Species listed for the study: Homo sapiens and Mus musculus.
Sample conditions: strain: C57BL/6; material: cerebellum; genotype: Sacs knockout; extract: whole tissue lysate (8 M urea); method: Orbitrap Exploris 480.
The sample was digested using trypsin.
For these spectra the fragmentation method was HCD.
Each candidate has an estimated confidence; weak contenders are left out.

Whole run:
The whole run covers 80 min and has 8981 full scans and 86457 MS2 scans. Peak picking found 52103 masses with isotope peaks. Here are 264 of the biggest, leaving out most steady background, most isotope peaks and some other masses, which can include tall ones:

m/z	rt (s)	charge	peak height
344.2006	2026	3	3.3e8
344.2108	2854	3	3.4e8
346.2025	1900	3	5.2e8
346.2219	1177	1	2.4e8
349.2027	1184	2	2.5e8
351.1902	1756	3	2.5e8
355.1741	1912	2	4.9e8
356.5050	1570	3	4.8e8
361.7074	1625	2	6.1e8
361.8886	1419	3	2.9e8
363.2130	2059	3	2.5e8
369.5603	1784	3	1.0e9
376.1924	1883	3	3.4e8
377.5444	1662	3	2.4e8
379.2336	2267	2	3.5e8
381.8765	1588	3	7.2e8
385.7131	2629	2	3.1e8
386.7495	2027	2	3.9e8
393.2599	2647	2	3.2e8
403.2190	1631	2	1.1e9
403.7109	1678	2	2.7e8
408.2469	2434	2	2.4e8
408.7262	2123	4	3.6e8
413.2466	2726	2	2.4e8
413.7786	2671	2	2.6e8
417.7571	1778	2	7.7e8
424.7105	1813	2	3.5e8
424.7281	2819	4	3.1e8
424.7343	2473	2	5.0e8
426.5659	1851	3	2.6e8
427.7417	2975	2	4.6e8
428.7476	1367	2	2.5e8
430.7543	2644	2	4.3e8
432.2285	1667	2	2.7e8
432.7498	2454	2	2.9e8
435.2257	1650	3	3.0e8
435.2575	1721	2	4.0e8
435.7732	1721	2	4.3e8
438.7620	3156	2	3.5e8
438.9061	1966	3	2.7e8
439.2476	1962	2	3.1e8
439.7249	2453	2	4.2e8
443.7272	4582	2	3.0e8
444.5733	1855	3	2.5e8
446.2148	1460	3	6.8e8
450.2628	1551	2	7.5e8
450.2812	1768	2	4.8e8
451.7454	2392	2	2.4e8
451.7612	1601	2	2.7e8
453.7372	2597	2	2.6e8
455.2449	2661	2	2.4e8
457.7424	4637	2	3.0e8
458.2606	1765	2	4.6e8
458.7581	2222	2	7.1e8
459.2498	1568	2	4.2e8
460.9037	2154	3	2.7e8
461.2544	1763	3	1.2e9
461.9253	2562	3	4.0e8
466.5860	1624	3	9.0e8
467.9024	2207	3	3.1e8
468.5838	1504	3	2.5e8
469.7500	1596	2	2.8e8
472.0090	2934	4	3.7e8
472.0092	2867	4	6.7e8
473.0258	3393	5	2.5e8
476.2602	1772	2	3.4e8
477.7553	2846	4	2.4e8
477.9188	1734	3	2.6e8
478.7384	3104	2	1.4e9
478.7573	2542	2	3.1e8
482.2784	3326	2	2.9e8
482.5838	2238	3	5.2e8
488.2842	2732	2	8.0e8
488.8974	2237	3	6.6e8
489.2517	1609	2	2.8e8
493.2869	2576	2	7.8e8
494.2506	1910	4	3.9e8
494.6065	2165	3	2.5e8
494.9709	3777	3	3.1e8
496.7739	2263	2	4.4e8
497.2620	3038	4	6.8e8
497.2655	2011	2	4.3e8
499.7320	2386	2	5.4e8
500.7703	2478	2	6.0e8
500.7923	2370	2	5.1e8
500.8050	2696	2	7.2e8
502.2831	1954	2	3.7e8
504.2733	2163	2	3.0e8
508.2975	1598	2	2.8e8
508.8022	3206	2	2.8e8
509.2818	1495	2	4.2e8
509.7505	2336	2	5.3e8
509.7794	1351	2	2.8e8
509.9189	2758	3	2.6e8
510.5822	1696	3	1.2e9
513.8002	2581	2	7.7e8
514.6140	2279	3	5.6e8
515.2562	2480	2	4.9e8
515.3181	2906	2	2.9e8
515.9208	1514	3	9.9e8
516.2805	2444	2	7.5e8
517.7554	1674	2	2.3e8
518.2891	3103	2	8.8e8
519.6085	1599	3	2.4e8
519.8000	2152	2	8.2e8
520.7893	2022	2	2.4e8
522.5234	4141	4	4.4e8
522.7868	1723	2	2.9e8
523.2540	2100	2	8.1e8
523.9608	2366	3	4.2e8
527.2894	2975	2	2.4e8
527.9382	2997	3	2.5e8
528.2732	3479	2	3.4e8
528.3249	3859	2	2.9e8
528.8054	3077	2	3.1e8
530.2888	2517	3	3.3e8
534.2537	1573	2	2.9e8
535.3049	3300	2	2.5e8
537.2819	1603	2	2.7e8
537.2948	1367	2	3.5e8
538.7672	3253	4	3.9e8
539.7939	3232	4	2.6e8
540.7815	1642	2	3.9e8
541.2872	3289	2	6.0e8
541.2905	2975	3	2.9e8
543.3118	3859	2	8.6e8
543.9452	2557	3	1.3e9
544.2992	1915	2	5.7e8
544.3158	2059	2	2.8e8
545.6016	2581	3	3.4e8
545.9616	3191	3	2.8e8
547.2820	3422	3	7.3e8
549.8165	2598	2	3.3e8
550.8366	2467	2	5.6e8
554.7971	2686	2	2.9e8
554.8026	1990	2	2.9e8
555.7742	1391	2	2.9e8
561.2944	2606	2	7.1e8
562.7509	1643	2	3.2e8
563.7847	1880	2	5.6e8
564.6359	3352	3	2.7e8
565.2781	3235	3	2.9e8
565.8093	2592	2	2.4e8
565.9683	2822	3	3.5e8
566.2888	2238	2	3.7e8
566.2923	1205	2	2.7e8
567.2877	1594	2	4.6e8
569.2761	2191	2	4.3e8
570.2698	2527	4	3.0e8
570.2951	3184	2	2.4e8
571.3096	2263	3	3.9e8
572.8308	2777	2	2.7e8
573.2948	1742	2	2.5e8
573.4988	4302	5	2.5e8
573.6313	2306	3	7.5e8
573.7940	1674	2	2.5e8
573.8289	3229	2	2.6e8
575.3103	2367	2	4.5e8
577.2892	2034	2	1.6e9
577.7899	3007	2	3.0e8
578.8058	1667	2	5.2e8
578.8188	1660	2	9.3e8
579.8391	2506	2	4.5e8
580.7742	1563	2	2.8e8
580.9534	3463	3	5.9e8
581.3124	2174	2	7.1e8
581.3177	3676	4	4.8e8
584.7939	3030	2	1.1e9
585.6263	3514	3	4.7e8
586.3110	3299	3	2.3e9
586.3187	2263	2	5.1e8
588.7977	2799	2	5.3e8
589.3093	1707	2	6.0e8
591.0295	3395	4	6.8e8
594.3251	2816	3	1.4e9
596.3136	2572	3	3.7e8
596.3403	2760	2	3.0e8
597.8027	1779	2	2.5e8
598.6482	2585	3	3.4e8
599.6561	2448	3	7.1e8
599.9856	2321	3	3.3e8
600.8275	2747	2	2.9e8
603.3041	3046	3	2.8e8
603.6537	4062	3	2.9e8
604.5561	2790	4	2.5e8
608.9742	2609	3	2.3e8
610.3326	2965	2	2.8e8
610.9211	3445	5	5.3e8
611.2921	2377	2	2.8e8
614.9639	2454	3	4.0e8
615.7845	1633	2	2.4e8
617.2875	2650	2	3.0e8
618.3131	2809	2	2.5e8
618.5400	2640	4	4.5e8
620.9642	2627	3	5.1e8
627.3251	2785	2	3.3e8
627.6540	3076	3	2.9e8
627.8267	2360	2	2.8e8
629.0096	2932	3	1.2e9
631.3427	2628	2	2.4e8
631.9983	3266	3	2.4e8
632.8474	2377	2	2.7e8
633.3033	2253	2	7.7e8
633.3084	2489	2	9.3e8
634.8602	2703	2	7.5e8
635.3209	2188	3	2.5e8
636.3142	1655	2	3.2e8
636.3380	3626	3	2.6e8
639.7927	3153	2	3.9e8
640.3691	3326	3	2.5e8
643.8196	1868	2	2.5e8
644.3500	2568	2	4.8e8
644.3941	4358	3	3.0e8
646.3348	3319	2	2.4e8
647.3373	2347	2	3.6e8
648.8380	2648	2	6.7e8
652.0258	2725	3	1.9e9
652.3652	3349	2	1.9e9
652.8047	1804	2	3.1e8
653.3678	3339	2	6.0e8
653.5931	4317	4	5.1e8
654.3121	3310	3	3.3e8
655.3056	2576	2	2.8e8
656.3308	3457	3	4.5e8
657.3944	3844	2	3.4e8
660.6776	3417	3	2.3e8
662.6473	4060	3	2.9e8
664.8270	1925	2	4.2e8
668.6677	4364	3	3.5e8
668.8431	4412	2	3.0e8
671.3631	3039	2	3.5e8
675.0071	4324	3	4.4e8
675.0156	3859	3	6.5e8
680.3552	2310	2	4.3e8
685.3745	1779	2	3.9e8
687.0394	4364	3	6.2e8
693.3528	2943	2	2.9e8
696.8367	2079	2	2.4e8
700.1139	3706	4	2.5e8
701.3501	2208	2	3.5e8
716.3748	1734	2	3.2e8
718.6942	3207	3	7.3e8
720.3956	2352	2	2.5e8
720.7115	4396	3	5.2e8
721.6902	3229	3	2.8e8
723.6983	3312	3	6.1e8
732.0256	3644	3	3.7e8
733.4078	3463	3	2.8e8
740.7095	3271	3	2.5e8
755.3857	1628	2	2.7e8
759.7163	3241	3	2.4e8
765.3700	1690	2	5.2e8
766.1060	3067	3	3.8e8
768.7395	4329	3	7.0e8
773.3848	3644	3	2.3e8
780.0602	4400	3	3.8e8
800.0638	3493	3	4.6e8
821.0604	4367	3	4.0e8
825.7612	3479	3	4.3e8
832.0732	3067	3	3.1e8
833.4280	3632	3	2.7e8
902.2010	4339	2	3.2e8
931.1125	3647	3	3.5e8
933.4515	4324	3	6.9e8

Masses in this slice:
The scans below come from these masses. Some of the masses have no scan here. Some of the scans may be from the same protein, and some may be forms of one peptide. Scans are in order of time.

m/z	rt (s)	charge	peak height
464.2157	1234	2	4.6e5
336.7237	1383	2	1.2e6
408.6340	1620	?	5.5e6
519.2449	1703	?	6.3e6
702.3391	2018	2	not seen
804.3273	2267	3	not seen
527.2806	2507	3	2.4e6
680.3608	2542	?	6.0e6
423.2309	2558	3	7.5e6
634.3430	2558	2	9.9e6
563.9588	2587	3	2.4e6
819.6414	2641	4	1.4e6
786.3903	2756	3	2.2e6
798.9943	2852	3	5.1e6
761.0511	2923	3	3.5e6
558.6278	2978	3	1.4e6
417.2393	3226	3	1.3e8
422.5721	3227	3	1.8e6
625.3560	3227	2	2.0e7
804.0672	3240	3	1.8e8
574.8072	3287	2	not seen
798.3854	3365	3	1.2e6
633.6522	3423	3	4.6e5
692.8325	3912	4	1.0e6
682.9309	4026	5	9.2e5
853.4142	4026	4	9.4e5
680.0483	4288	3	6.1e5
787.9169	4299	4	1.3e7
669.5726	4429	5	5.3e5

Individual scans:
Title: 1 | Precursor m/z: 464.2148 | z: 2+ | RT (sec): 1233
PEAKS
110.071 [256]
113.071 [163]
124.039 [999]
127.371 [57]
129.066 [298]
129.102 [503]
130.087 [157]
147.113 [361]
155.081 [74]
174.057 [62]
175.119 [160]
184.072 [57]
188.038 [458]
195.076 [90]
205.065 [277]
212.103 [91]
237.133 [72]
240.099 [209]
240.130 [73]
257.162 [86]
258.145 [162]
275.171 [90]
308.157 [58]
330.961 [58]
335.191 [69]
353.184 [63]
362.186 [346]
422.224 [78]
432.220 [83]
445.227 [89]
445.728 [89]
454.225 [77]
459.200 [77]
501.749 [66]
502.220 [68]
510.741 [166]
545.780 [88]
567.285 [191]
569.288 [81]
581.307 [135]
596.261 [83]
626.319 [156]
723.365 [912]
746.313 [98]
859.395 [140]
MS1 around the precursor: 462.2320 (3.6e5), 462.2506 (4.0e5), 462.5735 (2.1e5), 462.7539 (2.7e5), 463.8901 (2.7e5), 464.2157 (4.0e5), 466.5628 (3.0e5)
ID: GM(+15.99)PGFSTSK
Est. probability: 0.99
Source protein: Isovaleryl-CoA dehydrogenase, mitochondrial (Ivd, Q9JHI5)
Fragment annotation:
129.10  y1-H2O
130.09  y1-NH3
147.11  y1
205.07  b2
335.19  y3
353.18  y7-H2O 2+
362.19  y7 2+
422.22  y4
569.29  y5
626.32  y6
723.37  y7

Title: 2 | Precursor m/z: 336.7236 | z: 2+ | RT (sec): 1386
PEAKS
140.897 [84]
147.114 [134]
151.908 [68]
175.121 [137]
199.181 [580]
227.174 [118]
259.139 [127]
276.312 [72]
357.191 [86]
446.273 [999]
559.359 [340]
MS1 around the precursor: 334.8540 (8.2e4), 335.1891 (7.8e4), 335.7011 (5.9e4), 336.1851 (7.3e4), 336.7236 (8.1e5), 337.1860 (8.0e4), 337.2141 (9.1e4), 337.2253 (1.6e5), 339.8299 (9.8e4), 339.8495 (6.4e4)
ID: ILGKGGK
Est. probability: 0.95
Source protein: RNA-binding protein Nova-1 (Nova1, Q9JKN6) (or a close relative)
Fragment annotation:
147.11  y1
199.18  a2
227.17  b2
446.27  y5
559.36  y6

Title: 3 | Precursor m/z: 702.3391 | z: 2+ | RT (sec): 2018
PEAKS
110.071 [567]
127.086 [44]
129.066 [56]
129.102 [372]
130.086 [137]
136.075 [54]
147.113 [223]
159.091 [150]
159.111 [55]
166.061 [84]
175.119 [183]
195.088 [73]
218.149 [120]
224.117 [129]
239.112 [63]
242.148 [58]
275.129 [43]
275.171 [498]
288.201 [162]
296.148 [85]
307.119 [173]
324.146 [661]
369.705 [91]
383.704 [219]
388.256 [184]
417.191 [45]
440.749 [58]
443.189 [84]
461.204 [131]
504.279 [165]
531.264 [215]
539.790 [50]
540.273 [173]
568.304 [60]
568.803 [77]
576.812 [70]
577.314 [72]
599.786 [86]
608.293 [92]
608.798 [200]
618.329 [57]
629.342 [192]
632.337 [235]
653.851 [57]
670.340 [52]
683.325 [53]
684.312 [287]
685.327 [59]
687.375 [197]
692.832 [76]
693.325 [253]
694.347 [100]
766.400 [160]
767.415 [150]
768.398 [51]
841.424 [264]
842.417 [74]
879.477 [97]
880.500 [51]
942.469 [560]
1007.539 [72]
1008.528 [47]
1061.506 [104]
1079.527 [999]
ID: none found

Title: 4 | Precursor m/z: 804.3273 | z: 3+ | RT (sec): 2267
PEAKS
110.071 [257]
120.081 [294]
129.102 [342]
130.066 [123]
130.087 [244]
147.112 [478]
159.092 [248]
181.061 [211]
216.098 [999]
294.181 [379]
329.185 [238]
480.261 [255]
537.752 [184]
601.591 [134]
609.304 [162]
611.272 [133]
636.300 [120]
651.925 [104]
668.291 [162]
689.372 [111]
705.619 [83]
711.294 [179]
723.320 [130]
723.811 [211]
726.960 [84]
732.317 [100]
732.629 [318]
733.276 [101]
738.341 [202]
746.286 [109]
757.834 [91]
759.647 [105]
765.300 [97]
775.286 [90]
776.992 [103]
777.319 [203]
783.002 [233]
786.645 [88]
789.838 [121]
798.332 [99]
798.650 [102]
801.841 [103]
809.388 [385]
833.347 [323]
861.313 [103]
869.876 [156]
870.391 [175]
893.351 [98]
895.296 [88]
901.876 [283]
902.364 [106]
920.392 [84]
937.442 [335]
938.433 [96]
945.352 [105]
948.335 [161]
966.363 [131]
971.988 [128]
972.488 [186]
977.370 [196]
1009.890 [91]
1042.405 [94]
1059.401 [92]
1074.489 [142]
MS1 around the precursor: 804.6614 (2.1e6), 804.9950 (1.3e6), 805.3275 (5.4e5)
ID: SQLEC(+47.98)HSDQNM(+15.99)HQAEEWFK
Est. probability: 0.90
Source protein: Neurofilament medium polypeptide (Nefm, P08553)
Fragment annotation:
110.07  imm H
120.08  imm F
129.10  y1-H2O
130.09  y1-NH3
147.11  y1
159.09  imm W
216.10  b2
294.18  y2
329.19  b3
480.26  y3
537.75  y8 2+
609.30  y4
611.27  y9 2+
668.29  y10 2+
723.32  y11-H2O 2+
723.81  y11-NH3 2+
732.32  y11 2+
732.63  y17 3+
738.34  y5
746.29  b6
757.83  y12-CH4SO 2+
789.84  y12 2+
798.33  parent-H2O 3+
798.65  parent-NH3 3+
809.39  y6
833.35  y13 2+
869.88  y14-CH4SO 2+
893.35  y14-NH3 2+
901.88  y14 2+
937.44  y7
948.34  b8
966.36  b16 2+
977.37  y15 2+
1059.40  b17 2+
1074.49  y8

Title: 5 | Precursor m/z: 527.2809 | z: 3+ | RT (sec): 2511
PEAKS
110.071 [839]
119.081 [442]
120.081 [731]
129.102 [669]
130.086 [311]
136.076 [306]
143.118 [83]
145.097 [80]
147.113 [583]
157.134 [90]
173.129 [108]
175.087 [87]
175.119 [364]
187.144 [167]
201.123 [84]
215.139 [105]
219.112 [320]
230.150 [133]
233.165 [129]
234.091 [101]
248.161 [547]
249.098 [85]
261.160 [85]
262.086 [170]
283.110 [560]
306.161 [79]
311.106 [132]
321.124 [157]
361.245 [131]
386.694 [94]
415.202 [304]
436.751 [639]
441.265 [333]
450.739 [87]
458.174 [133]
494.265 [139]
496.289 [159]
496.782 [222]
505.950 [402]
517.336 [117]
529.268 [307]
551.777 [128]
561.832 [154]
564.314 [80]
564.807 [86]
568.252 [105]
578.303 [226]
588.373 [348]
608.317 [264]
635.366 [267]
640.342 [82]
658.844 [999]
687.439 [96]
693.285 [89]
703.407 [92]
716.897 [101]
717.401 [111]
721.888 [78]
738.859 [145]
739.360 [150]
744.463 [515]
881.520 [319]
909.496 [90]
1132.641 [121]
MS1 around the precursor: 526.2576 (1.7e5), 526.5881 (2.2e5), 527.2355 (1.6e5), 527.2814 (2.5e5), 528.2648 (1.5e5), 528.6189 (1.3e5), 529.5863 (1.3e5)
ID: M(+15.99)YFIQHGVAGVITK
Est. probability: 0.99
Source protein: Potassium/sodium hyperpolarization-activated cyclic nucleotide-gated channel 1 (Hcn1, O88704)
Fragment annotation:
110.07  imm H
120.08  imm F
129.10  y1-H2O
130.09  y1-NH3
136.08  imm Y
147.11  y1
187.14  internal IT-CO
215.14  internal IT
230.15  y2-H2O
233.17  internal FI-CO
248.16  y2
261.16  internal FI
283.11  a2
311.11  b2
361.25  y3
441.27  y9 2+
458.17  b3
496.29  y10-H2O 2+
496.78  y10-NH3 2+
505.95  parent-CH4SO 3+
517.34  y5
561.83  y11 2+
588.37  y6
635.37  y12 2+
687.44  y7
716.90  y13 2+
717.40  y13 2+ 13C
744.46  y8
881.52  y9

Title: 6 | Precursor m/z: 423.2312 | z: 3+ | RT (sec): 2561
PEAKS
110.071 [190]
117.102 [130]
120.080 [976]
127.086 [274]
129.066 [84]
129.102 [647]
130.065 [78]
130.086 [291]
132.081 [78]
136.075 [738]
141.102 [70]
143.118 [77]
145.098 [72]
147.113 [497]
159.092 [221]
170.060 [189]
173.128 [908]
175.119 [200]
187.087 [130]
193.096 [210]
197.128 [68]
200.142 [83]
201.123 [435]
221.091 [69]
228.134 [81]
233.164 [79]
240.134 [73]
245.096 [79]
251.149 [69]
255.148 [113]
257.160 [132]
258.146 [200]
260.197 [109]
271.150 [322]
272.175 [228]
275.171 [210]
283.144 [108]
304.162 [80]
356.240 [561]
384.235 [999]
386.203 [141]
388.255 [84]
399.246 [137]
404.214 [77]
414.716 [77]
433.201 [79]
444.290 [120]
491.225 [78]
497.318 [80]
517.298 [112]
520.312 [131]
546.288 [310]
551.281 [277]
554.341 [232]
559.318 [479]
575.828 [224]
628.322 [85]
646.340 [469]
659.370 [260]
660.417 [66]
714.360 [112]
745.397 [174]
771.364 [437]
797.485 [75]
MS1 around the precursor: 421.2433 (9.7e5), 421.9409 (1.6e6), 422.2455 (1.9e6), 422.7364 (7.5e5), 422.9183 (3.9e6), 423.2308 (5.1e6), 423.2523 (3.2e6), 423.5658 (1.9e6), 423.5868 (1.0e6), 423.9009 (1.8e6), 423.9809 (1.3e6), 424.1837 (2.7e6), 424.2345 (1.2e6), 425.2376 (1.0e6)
ID: RNIIGYFEQK
Est. probability: 0.99
Source protein: Endoplasmic reticulum resident protein 44 (Erp44, Q9D1Q6)
Fragment annotation:
120.08  imm F
129.10  y1-H2O
130.09  y1-NH3
136.08  imm Y
147.11  y1
193.10  internal GY-CO
221.09  internal GY
228.13  internal NI
257.16  y2-H2O
258.15  y2-NH3
271.15  b2
275.17  y2
356.24  a3
384.24  b3
386.20  y3-H2O
404.21  y3
497.32  b4
551.28  y4
554.34  b5
771.36  y6

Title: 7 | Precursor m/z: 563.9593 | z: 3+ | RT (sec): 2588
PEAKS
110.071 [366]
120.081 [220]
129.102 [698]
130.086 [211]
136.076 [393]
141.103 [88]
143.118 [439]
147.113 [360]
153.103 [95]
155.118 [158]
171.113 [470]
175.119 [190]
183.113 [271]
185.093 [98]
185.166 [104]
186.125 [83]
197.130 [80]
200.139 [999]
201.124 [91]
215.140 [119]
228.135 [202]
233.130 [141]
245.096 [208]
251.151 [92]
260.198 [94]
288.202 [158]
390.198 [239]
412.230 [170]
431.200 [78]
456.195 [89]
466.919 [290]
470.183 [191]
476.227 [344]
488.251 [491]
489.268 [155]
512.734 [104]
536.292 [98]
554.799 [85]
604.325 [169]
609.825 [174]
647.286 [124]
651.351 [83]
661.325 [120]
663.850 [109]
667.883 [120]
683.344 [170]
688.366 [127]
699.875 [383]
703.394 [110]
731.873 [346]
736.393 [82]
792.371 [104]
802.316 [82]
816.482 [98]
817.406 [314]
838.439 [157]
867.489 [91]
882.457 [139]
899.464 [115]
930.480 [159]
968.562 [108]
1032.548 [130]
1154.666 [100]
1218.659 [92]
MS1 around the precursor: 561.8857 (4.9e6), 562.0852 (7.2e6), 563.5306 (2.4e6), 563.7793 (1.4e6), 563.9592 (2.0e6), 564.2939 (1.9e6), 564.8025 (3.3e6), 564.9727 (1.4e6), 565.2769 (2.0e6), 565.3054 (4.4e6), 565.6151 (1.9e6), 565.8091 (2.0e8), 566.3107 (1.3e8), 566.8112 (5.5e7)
ID: NLPM(+15.99)SVTDIVKPGM(+15.99)R
Est. probability: 0.99
Source protein: DnaJ homolog subfamily B member 4 (Dnajb4, Q9D832)
Fragment annotation:
175.12  y1
200.14  a2
228.14  b2
412.23  y4-CH4SO
431.20  internal PM(+15.99)SV
476.23  y4
488.25  y13 3+
604.33  y5
609.83  y11 2+
651.35  y12-CH4SO 2+
683.34  y12 2+
699.88  y13-CH4SO 2+
703.39  y6
731.87  y13 2+
816.48  y7
1032.55  y9
1218.66  y11

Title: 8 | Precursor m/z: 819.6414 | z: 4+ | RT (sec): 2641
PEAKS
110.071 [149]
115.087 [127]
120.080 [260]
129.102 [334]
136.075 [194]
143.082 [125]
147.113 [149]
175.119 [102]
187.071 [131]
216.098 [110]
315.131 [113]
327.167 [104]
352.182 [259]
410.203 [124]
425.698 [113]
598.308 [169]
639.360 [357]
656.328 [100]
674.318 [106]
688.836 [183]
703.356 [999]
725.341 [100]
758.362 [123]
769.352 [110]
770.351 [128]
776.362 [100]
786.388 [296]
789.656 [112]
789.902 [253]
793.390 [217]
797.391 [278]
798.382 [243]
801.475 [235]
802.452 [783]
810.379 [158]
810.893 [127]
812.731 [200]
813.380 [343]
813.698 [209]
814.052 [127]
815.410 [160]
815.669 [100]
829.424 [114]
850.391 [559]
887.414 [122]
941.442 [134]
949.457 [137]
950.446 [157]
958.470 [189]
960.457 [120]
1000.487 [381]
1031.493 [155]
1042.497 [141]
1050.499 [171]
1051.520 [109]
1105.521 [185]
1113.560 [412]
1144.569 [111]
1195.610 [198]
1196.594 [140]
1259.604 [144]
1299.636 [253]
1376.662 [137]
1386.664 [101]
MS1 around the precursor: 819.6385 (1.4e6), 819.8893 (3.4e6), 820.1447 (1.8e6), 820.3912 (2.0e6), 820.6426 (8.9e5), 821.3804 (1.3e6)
ID: AADGPGDRFIIGESQAGEQPTQTVM(+15.99)PGQVM(+15.99)R
Est. probability: 0.90
Source protein: Gephyrin (Gphn, Q8BUV3)
Fragment annotation:
115.09  a2
120.08  imm F
143.08  b2
175.12  y1
187.07  internal AD
216.10  internal SQ
315.13  b4
327.17  internal QPT
352.18  y6 2+
425.70  y7 2+
639.36  y6-CH4SO
674.32  internal PTQTVM(+15.99)
688.84  y12 2+
703.36  y6
786.39  y7-CH4SO
793.39  b16 2+
813.38  b17-NH3 2+
850.39  y7
941.44  b19-H2O 2+
949.46  y8
950.45  b19 2+
1000.49  b10
1050.50  y9
1113.56  b11
1259.60  y23-H2O 2+
1299.64  b13
1376.66  y12
1386.66  b14

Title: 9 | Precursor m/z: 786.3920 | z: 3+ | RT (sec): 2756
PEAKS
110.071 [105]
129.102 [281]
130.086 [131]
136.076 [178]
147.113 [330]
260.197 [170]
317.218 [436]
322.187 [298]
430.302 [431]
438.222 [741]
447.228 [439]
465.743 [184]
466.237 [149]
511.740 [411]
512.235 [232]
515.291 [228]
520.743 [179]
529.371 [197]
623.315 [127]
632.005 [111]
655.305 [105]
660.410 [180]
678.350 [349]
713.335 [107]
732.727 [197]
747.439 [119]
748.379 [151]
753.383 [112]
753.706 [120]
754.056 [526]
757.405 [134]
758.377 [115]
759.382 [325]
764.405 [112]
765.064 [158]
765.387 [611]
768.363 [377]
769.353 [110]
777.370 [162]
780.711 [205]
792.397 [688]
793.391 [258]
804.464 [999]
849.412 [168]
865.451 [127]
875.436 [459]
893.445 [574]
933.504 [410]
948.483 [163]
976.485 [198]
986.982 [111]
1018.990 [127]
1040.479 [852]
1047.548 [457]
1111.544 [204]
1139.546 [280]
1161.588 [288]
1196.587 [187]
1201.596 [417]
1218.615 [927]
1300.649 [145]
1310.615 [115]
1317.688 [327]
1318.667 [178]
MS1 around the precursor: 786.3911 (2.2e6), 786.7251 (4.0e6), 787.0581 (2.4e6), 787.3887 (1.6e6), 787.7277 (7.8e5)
ID: RLTGSYNTM(+15.99)VGNNEGSMVLGLK
Est. probability: 0.99
Source protein: Sorting and assembly machinery component 50 homolog (Samm50, Q8BGH2)
Fragment annotation:
129.10  y1-H2O
130.09  y1-NH3
136.08  imm Y
147.11  y1
260.20  y2
317.22  y3
430.30  y4
438.22  b8-H2O 2+
447.23  b8 2+
511.74  b9-H2O 2+
512.24  b9-NH3 2+
515.29  b5
520.74  b9 2+
529.37  y5
660.41  y6
678.35  b6
747.44  y7
764.41  a7
780.71  parent-NH3 3+
792.40  b7
804.46  y8
865.45  a8
875.44  b8-H2O
893.45  b8
933.50  y9
976.49  b9-CH4SO
1040.48  b9
1047.55  y10
1139.55  b10
1161.59  y11
1196.59  b11
1201.60  y12-NH3
1218.62  y12
1300.65  y13-NH3
1310.62  b12
1317.69  y13

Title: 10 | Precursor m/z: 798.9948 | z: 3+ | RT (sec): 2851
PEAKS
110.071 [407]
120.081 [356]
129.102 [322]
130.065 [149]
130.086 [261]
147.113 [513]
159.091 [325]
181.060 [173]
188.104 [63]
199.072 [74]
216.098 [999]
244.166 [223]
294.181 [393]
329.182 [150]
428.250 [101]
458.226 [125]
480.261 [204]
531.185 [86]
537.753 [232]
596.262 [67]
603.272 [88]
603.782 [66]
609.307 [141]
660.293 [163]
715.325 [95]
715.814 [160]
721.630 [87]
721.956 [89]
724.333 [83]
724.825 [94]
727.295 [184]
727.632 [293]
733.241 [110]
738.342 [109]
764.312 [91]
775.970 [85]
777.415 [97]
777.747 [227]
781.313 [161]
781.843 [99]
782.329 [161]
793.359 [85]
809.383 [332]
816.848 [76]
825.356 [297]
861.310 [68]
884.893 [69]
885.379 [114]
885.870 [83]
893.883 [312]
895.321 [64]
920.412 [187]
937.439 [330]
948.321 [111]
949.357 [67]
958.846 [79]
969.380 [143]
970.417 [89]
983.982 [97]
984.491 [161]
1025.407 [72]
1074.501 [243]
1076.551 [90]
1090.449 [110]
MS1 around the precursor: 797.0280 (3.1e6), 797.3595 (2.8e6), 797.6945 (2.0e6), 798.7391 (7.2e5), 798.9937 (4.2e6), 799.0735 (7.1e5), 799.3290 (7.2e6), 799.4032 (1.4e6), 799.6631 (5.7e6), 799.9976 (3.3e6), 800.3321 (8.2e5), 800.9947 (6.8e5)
Against scan 4, this peptide measures about 16.00 Da lighter. Recurring here: that scan's y2, y3, y4, y5, y6, y7, y8 and y8 2+. Shifted by that mass, divided by the ion's charge: that scan's y9 2+ to 603.27, y10 2+ to 660.29, y11 2+ to 724.33, y12 2+ to 781.84, y13 2+ to 825.36.
ID: SQLEC(+47.98)HSDQNMHQAEEWFK
Est. probability: 0.90
Source protein: Neurofilament medium polypeptide (Nefm, P08553)
Fragment annotation:
110.07  imm H
120.08  imm F
129.10  y1-H2O
130.09  y1-NH3
147.11  y1
159.09  imm W
188.10  a2
199.07  b2-NH3
216.10  b2
294.18  y2
329.18  b3
458.23  b4
480.26  y3
531.19  internal LEC(+47.98)H
537.75  y8 2+
603.27  y9 2+
609.31  y4
660.29  y10 2+
715.33  y11-H2O 2+
715.81  y11-NH3 2+
724.33  y11 2+
727.30  y17 3+
727.63  y17 3+ 13C
738.34  y5
781.84  y12 2+
809.38  y6
816.85  y13-NH3 2+
825.36  y13 2+
885.38  y14-NH3 2+
893.88  y14 2+
920.41  y7-NH3
937.44  y7
949.36  b16-H2O 2+
969.38  y15 2+
1074.50  y8
1090.45  y17 2+

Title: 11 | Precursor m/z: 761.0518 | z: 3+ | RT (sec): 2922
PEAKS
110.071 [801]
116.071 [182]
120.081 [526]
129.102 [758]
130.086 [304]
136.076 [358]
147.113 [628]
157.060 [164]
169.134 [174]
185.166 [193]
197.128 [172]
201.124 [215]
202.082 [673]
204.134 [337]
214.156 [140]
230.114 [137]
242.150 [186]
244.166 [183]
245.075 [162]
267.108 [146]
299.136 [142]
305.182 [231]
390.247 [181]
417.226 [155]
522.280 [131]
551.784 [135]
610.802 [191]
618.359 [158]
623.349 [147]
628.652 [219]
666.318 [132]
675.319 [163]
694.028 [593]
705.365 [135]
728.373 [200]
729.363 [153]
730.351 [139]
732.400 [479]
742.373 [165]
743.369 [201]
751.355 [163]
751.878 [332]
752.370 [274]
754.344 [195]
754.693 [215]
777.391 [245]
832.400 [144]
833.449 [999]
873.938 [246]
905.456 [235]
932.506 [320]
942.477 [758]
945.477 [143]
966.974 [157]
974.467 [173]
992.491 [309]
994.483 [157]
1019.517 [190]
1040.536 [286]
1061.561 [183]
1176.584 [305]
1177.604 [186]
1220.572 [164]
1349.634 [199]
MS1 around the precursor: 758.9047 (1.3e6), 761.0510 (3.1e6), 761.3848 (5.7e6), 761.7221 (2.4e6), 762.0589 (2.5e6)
ID: SNPVHEIQSLDEVTNLDRSK
Est. probability: 0.99
Source protein: Endoplasmic reticulum resident protein 44 (Erp44, Q9D1Q6)
Fragment annotation:
110.07  imm H
129.10  y1-H2O
130.09  y1-NH3
147.11  y1
169.13  internal PV-CO
197.13  internal PV
201.12  internal SL
202.08  b2
214.16  internal IQ-CO
242.15  internal IQ
245.08  internal DE
267.11  internal HE
299.14  b3
390.25  y3
417.23  y7 2+
522.28  y9-H2O 2+
610.80  b11 2+
618.36  y5
666.32  b12-H2O 2+
675.32  b12 2+
694.03  y18 3+
732.40  y6
777.39  b7
832.40  b15 2+
833.45  y7
873.94  y15 2+
905.46  b8
932.51  y8
942.48  y16 2+
974.47  b9-H2O
992.49  b9
1040.54  y18 2+
1061.56  y9
1176.58  y10
1349.63  b12

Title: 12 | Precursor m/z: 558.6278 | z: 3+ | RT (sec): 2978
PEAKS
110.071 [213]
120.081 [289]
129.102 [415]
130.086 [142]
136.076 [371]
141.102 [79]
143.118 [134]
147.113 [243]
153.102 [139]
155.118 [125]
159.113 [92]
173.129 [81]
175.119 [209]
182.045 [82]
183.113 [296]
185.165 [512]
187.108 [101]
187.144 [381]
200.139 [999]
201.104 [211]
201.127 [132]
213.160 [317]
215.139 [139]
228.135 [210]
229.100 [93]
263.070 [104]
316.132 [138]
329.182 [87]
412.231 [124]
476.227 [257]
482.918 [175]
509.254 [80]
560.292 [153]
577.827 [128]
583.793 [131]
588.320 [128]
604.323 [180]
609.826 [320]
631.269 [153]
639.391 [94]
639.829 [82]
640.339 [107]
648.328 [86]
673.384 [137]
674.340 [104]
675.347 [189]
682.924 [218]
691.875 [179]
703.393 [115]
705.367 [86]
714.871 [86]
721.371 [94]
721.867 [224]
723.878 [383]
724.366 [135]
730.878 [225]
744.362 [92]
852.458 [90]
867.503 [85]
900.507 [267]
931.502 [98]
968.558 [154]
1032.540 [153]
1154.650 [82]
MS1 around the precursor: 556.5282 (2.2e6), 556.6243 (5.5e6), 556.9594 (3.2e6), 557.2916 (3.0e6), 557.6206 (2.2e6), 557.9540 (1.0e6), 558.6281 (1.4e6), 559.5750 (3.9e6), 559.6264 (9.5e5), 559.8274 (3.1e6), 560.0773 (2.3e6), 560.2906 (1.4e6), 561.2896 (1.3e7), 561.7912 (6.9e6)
Against scan 7, the neutral mass is about 15.99 Da lighter. Recurring here: that scan's b2, y1, y4, y5, y6, y9 and y11 2+. Shifted by that mass, divided by the ion's charge: that scan's y12 2+ to 675.35, y13 2+ to 723.88, y13 3+ to 482.92.
ID: NLPMSVTDIVKPGM(+15.99)R
Est. probability: 0.99
Source protein: DnaJ homolog subfamily B member 4 (Dnajb4, Q9D832)
Fragment annotation:
175.12  y1
200.14  a2
228.14  b2
316.13  internal PMS
412.23  y4-CH4SO
476.23  y4
482.92  y13 3+
577.83  y11-CH4SO 2+
604.32  y5
609.83  y11 2+
639.39  y6-CH4SO
675.35  y12 2+
691.88  y13-CH4SO 2+
703.39  y6
714.87  y13-H2O 2+
723.88  y13 2+
867.50  y8-CH4SO
931.50  y8
1032.54  y9
1154.65  y11-CH4SO

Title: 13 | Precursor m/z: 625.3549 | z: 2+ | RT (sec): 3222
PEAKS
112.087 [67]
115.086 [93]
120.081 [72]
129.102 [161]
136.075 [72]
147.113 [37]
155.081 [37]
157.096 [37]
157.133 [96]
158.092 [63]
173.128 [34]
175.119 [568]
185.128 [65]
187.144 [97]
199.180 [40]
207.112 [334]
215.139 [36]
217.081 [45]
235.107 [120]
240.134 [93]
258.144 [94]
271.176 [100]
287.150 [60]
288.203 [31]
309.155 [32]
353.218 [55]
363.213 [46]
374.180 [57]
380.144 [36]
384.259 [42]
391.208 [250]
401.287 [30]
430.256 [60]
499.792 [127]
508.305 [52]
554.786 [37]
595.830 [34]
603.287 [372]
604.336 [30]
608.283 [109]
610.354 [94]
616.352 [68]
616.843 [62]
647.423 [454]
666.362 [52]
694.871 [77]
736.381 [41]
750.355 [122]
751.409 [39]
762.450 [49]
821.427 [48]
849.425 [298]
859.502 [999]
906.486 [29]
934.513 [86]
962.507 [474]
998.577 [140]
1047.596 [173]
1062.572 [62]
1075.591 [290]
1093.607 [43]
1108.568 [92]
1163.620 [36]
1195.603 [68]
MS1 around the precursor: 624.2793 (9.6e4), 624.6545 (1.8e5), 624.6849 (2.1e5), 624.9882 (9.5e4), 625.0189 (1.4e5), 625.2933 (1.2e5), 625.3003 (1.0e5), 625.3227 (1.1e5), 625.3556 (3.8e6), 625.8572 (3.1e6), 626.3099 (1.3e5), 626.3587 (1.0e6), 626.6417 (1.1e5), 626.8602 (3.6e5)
ID: SFRPDFVLIR
Est. probability: 0.99
Source protein: Synapsin-2 (Syn2, Q64332)
Fragment annotation:
112.09  imm R-NH3
120.08  imm F
158.09  y1-NH3
175.12  y1
207.11  a2
235.11  b2
271.18  y2-NH3
288.20  y2
363.21  a3
374.18  b3-NH3
384.26  y3-NH3
391.21  b3
401.29  y3
430.26  y7 2+
499.79  y8-NH3 2+
508.31  y8 2+
603.29  b5
616.35  parent-H2O 2+
616.84  parent-NH3 2+
647.42  y5
750.36  b6
762.45  y6
821.43  a7
849.43  b7
859.50  y7
934.51  a8
962.51  b8
998.58  y8-NH3
1047.60  a9
1075.59  b9

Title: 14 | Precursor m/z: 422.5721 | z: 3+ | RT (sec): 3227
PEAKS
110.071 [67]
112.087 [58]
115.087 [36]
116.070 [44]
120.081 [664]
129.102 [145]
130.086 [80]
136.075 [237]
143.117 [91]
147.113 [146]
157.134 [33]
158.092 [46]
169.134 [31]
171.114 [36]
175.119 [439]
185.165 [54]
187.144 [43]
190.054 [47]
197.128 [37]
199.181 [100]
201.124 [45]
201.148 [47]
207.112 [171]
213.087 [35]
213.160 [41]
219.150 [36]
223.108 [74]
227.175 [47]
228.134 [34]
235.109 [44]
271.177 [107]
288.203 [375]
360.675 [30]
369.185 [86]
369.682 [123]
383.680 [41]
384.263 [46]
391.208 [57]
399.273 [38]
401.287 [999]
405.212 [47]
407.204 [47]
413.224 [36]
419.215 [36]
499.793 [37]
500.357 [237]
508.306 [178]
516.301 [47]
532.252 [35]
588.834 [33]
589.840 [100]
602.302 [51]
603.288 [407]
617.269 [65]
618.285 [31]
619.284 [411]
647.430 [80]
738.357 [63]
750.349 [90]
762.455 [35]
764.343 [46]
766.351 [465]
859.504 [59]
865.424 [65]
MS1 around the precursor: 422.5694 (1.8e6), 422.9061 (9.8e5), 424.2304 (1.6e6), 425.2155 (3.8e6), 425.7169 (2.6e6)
ID: SFRP(+15.99)DFVLIR
Est. probability: 0.45
Source protein: Synapsin-2 (Syn2, Q64332), if the peptide is right
Fragment annotation:
112.09  imm R-NH3
120.08  imm F
158.09  y1-NH3
175.12  y1
185.17  internal VL-CO
199.18  internal LI-CO
201.15  y3 2+
207.11  a2
213.16  internal VL
227.18  internal LI
235.11  b2
271.18  y2-NH3
288.20  y2
383.68  b6 2+
384.26  y3-NH3
391.21  b3
401.29  y3
500.36  y4
516.30  y8 2+
532.25  internal FRP(+15.99)D
589.84  y9 2+
619.28  b5
647.43  y5
738.36  a6
762.46  y6
766.35  b6
865.42  b7

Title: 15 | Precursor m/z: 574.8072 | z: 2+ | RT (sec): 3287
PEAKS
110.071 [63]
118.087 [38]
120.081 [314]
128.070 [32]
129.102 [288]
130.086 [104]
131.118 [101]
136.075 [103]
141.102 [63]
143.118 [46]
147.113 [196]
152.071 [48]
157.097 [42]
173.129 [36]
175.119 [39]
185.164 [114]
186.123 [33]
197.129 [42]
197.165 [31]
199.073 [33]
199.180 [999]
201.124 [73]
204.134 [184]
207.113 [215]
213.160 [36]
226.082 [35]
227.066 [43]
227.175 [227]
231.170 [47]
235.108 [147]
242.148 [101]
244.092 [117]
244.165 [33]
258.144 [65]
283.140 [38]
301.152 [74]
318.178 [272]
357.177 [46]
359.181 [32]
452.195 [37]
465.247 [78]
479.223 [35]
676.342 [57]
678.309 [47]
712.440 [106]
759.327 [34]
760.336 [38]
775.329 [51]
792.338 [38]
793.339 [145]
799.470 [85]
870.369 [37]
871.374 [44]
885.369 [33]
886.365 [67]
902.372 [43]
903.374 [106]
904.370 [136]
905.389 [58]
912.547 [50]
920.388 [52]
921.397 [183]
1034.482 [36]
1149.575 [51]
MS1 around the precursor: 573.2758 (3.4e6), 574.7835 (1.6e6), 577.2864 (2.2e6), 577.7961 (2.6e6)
ID: KKPDQSFGGGK
Est. probability: 0.90
Source protein: Zinc finger protein 300 (ZNF300, Q96RE9, Homo sapiens)
Fragment annotation:
120.08  imm F
129.10  y1-H2O
130.09  y1-NH3
147.11  y1
186.12  y2-H2O
204.13  y2
301.15  y4-NH3
318.18  y4
465.25  y5

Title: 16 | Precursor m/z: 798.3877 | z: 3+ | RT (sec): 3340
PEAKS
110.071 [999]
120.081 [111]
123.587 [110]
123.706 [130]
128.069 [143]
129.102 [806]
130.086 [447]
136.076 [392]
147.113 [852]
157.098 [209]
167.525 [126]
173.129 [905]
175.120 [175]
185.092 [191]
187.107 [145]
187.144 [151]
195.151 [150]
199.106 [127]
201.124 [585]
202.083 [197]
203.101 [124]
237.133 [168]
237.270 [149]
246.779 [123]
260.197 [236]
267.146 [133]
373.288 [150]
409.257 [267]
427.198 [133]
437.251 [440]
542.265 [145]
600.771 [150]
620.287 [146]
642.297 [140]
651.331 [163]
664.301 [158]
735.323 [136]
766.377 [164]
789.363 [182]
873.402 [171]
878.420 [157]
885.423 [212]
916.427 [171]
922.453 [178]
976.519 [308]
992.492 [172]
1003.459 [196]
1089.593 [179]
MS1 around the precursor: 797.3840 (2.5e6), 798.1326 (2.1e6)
ID: no confident match

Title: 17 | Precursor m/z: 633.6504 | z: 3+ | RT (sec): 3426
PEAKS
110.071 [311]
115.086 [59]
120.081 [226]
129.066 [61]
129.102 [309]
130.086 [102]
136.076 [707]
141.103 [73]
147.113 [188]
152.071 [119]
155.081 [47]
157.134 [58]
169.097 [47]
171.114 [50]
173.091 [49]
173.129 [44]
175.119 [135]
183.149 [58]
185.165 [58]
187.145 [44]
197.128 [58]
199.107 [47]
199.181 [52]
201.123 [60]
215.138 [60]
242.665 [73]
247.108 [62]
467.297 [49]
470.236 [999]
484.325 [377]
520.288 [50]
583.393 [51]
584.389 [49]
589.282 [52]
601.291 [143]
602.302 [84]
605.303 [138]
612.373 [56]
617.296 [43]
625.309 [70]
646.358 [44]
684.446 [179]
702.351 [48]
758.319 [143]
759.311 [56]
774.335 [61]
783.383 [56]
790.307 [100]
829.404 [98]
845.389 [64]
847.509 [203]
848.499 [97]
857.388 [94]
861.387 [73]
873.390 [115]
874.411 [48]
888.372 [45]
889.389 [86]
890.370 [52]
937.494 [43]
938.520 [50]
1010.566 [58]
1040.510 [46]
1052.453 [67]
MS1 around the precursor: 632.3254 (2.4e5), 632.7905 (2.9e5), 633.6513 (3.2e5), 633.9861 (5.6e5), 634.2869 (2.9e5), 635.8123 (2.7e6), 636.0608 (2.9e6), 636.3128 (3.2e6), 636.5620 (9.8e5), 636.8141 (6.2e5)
ID: RGW(+31.99)DENVYYTVPLVR
Est. probability: 0.75
Source protein: Protein NipSnap homolog 1 (Nipsnap1, O55125), if the peptide is right
Fragment annotation:
136.08  imm Y
175.12  y1
242.67  y4 2+
467.30  y4-NH3
484.33  y4
583.39  y5
684.45  y6
790.31  b6
847.51  y7
861.39  a7
889.39  b7
1010.57  y8
1052.45  b8

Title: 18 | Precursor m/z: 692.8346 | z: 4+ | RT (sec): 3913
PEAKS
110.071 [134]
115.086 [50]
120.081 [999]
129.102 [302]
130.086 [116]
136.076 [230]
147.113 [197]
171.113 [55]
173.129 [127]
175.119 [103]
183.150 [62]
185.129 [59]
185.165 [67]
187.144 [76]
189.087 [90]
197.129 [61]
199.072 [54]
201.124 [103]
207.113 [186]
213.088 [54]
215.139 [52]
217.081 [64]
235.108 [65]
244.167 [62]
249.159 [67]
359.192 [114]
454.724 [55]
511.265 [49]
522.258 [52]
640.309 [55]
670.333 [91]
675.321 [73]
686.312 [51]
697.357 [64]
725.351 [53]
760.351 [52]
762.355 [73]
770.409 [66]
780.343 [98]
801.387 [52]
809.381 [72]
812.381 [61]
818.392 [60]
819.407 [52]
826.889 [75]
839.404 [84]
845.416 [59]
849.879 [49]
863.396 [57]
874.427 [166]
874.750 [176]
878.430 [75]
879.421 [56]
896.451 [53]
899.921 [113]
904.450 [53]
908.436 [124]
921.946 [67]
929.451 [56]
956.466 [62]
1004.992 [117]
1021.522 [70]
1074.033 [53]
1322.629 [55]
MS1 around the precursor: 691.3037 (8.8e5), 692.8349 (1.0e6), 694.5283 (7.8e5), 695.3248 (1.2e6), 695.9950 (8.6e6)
ID: FSQM(+15.99)LHPIFEEASDVIKEEYPDK
Est. probability: 0.99
Source protein: Endoplasmic reticulum resident protein 44 (Erp44, Q9D1Q6)
Fragment annotation:
110.07  imm H
120.08  imm F
129.10  y1-H2O
130.09  y1-NH3
136.08  imm Y
147.11  y1
207.11  a2
213.09  internal PD
235.11  b2
359.19  y3
454.72  y7 2+
511.27  y8 2+
522.26  y4
670.33  y17 3+
697.36  y12 2+
760.35  b6
780.34  y6
845.42  y21 3+
874.43  y22 3+
874.75  b22 3+
899.92  y15 2+
908.44  y7
921.95  b16-H2O 2+
956.47  y16 2+
1004.99  y17 2+
1021.52  y8
1322.63  y11

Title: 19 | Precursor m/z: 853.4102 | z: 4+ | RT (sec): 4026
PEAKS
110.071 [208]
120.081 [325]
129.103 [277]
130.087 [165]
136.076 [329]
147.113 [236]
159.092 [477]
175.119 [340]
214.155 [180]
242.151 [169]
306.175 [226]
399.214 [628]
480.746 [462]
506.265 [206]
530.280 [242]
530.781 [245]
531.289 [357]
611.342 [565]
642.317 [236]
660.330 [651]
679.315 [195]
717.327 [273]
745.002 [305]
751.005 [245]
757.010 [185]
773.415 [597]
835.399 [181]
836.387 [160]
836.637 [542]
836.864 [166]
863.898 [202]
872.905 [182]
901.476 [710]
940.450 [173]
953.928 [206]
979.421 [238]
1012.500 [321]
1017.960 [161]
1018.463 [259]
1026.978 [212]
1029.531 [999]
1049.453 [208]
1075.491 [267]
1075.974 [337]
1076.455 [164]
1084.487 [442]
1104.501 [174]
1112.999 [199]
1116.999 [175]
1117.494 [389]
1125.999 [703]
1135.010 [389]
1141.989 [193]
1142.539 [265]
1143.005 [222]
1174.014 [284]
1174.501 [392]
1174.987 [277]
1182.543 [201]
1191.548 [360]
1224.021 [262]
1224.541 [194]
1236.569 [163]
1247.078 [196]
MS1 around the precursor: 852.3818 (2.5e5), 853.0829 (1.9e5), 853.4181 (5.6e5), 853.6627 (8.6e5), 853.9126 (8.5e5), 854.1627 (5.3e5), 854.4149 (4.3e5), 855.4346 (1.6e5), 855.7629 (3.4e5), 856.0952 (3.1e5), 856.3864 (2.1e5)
ID: QLSDIEERHNHDLSSYQDTIQQLENELR
Est. probability: 0.90
Source protein: Neurofilament medium polypeptide (Nefm, P08553)
Fragment annotation:
110.07  imm H
136.08  imm Y
175.12  y1
214.16  a2
242.15  b2
506.27  y8-H2O 2+
531.29  y4
642.32  y5-H2O
660.33  y5
757.01  b19 3+
773.42  y6
872.91  b15-NH3 2+
901.48  y7
953.93  b16-H2O 2+
1012.50  y8-NH3
1017.96  b17-H2O 2+
1018.46  b17-NH3 2+
1026.98  b17 2+
1029.53  y8
1075.49  b18-H2O 2+
1075.97  b18-NH3 2+
1084.49  b18 2+
1126.00  b19-H2O 2+
1135.01  b19 2+
1182.54  b20-H2O 2+
1191.55  b20 2+
1247.08  b21-NH3 2+

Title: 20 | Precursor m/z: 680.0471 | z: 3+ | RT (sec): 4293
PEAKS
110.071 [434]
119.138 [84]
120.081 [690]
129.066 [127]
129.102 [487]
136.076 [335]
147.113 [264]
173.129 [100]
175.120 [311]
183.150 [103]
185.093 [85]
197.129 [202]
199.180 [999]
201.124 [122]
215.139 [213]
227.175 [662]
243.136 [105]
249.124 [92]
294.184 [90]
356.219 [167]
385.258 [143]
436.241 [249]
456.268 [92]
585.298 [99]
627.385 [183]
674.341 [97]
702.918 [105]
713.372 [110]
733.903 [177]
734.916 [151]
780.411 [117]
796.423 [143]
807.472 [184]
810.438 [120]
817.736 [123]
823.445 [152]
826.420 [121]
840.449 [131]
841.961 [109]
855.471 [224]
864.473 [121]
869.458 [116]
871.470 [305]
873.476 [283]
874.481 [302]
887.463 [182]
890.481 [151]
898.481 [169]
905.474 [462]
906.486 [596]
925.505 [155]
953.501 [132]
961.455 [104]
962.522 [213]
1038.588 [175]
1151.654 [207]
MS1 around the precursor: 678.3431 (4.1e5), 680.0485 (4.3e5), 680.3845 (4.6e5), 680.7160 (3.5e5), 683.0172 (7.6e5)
ID: LLEVDNRVVLPM(+31.99)ELPIR
Est. probability: 0.90
Source protein: Cytochrome c oxidase subunit 2 (Mtco2, P00405)
Fragment annotation:
175.12  y1
199.18  a2
227.18  b2
356.22  b3
385.26  y3
627.39  y5
734.92  y12 2+
823.45  b7-NH3
840.45  b7
841.96  y14 2+
869.46  y7-H2O
887.46  y7
906.49  y15 2+
1038.59  b9

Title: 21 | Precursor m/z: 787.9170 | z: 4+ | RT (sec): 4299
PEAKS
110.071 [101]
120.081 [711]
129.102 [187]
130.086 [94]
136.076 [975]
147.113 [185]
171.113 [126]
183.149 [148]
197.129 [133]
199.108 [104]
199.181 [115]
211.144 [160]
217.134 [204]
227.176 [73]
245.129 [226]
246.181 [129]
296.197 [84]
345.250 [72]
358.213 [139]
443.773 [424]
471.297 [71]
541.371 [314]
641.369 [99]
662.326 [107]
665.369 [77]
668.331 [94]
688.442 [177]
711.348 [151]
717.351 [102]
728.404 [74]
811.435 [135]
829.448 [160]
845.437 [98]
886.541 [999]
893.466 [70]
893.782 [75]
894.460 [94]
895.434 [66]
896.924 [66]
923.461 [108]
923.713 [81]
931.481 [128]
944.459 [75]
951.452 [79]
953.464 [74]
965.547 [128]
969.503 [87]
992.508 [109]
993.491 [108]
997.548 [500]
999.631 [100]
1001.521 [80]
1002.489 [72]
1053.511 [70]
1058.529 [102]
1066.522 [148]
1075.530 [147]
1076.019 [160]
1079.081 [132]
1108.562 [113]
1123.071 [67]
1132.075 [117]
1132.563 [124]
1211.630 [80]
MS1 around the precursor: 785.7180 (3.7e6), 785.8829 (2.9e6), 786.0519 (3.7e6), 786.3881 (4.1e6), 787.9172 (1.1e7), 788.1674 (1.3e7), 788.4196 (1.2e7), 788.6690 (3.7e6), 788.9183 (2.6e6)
ID: FPLIEQTYYPNHREM(+15.99)LTLPTFPVVVK
Est. probability: 0.99
Source protein: Synapsin-2 (Syn2, Q64332)
Fragment annotation:
110.07  imm H
120.08  imm F
129.10  y1-H2O
130.09  y1-NH3
136.08  imm Y
147.11  y1
171.11  internal PT-CO
183.15  internal PL-CO
197.13  internal PV
199.11  internal PT
199.18  internal LI-CO
211.14  internal PL
217.13  a2
227.18  internal LI
245.13  b2
246.18  y2
296.20  internal PVV
345.25  y3
358.21  b3
443.77  y8 2+
471.30  b4
541.37  y5
641.37  internal PTFPVV
665.37  y17 3+
688.44  y6
717.35  b17 3+
728.40  b6
811.44  b7-H2O
829.45  b7
886.54  y8
893.47  y22 3+
965.55  y17-CH4SO 2+
992.51  b8
997.55  y17 2+
999.63  y9
1001.52  b25 3+
1066.52  b17-H2O 2+
1075.53  b17 2+
1079.08  y18 2+
1123.07  b18-H2O 2+
1132.08  b18 2+

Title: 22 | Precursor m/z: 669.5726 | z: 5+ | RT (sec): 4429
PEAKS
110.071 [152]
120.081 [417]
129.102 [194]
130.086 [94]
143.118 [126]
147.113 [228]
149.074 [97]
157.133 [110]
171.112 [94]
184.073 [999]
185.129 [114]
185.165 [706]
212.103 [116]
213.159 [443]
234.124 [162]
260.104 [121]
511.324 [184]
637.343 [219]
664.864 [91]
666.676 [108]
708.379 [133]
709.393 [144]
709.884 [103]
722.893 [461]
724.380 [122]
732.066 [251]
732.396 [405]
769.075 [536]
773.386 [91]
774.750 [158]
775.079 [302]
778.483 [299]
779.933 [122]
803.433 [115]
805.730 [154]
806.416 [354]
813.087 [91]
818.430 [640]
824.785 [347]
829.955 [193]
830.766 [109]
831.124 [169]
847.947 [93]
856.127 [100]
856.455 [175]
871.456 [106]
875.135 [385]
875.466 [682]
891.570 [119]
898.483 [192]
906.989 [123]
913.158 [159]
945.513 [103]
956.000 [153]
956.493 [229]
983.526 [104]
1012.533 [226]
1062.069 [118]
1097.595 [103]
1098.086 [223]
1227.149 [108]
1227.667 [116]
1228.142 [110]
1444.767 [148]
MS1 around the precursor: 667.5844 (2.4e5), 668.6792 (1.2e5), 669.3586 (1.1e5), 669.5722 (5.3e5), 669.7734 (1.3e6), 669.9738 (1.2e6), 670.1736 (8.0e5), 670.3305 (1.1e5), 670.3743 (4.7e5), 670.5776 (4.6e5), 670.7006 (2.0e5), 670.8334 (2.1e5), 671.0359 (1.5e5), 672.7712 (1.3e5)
ID: LVLAGGPLGIMQAVLDHTIPYLHVREAFGQK
Est. probability: 0.75
Also possible: LVLAGGPLGLMQAVLDHTIPYLHVREAFGQK - 0.15
Source protein: Isovaleryl-CoA dehydrogenase, mitochondrial (Ivd, Q9JHI5)
Fragment annotation (best match):
110.07  imm H
120.08  imm F
129.10  y1-H2O
130.09  y1-NH3
143.12  internal LG-CO
147.11  y1
157.13  internal LA-CO
171.11  internal LG
185.13  internal LA
185.17  a2
212.10  internal GGP
213.16  b2
260.10  internal MQ
511.32  b6
708.38  y18 3+
722.89  y12 2+
732.07  y19 3+
732.40  y19 3+ 13C
774.75  y20 3+
775.08  y20 3+ 13C
778.48  b9
818.43  y21 3+
829.96  y14 2+
856.13  y22 3+
856.46  y22 3+ 13C
875.14  y23 3+
875.47  y23 3+ 13C
891.57  b10
898.48  y15 2+
956.00  y16 2+
1012.53  y17 2+
1062.07  y18 2+
1097.60  y19 2+
1227.15  y21 2+
1444.77  y12

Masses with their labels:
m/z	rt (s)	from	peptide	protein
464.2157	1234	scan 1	GM(+15.99)PGFSTSK	Ivd
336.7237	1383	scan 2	ILGKGGK	Nova1 (or a close relative)
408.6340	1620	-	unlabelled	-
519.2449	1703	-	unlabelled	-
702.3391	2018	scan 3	unlabelled	-
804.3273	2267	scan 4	SQLEC(+47.98)HSDQNM(+15.99)HQAEEWFK	Nefm
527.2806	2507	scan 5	M(+15.99)YFIQHGVAGVITK	Hcn1
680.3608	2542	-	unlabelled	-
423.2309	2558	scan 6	RNIIGYFEQK	Erp44
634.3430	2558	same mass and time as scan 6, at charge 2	RNIIGYFEQK	Erp44
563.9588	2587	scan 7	NLPM(+15.99)SVTDIVKPGM(+15.99)R	Dnajb4
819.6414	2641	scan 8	AADGPGDRFIIGESQAGEQPTQTVM(+15.99)PGQVM(+15.99)R	Gphn
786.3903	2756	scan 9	RLTGSYNTM(+15.99)VGNNEGSMVLGLK	Samm50
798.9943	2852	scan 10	SQLEC(+47.98)HSDQNMHQAEEWFK	Nefm
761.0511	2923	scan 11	SNPVHEIQSLDEVTNLDRSK	Erp44
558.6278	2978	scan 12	NLPMSVTDIVKPGM(+15.99)R	Dnajb4
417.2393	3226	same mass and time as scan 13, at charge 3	SFRPDFVLIR	Syn2
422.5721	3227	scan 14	SFRP(+15.99)DFVLIR (only a guess)	Syn2, if the peptide is right
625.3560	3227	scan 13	SFRPDFVLIR	Syn2
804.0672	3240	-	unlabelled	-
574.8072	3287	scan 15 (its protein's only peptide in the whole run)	KKPDQSFGGGK	ZNF300 (rests on one peptide)
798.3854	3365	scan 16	unlabelled	-
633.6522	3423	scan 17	RGW(+31.99)DENVYYTVPLVR (uncertain)	Nipsnap1, if the peptide is right
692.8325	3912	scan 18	FSQM(+15.99)LHPIFEEASDVIKEEYPDK	Erp44
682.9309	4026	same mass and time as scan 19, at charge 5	QLSDIEERHNHDLSSYQDTIQQLENELR	Nefm
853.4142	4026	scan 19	QLSDIEERHNHDLSSYQDTIQQLENELR	Nefm
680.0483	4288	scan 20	LLEVDNRVVLPM(+31.99)ELPIR	Mtco2
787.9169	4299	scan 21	FPLIEQTYYPNHREM(+15.99)LTLPTFPVVVK	Syn2
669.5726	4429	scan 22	LVLAGGPLGIMQAVLDHTIPYLHVREAFGQK (I or L uncertain)	Ivd

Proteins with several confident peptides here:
- Scans 1 and 22: 2 peptides of Isovaleryl-CoA dehydrogenase, mitochondrial (Ivd, Q9JHI5). These scans cover residues 231-239 and 286-316 of its 424 residues.
- Scans 4, 10 and 19: 2 peptides of Neurofilament medium polypeptide (Nefm, P08553). These scans cover residues 273-291 and 342-369 of its 848 residues.
- Scans 6, 11 and 18: 3 peptides of Endoplasmic reticulum resident protein 44 (Erp44, Q9D1Q6). These scans cover residues 60-82 and 141-170 of its 406 residues.
- Scans 13 and 21: 2 peptides of Synapsin-2 (Syn2, Q64332). These scans cover residues 178-187 and 245-270 of its 586 residues. Scan 14 may belong here too.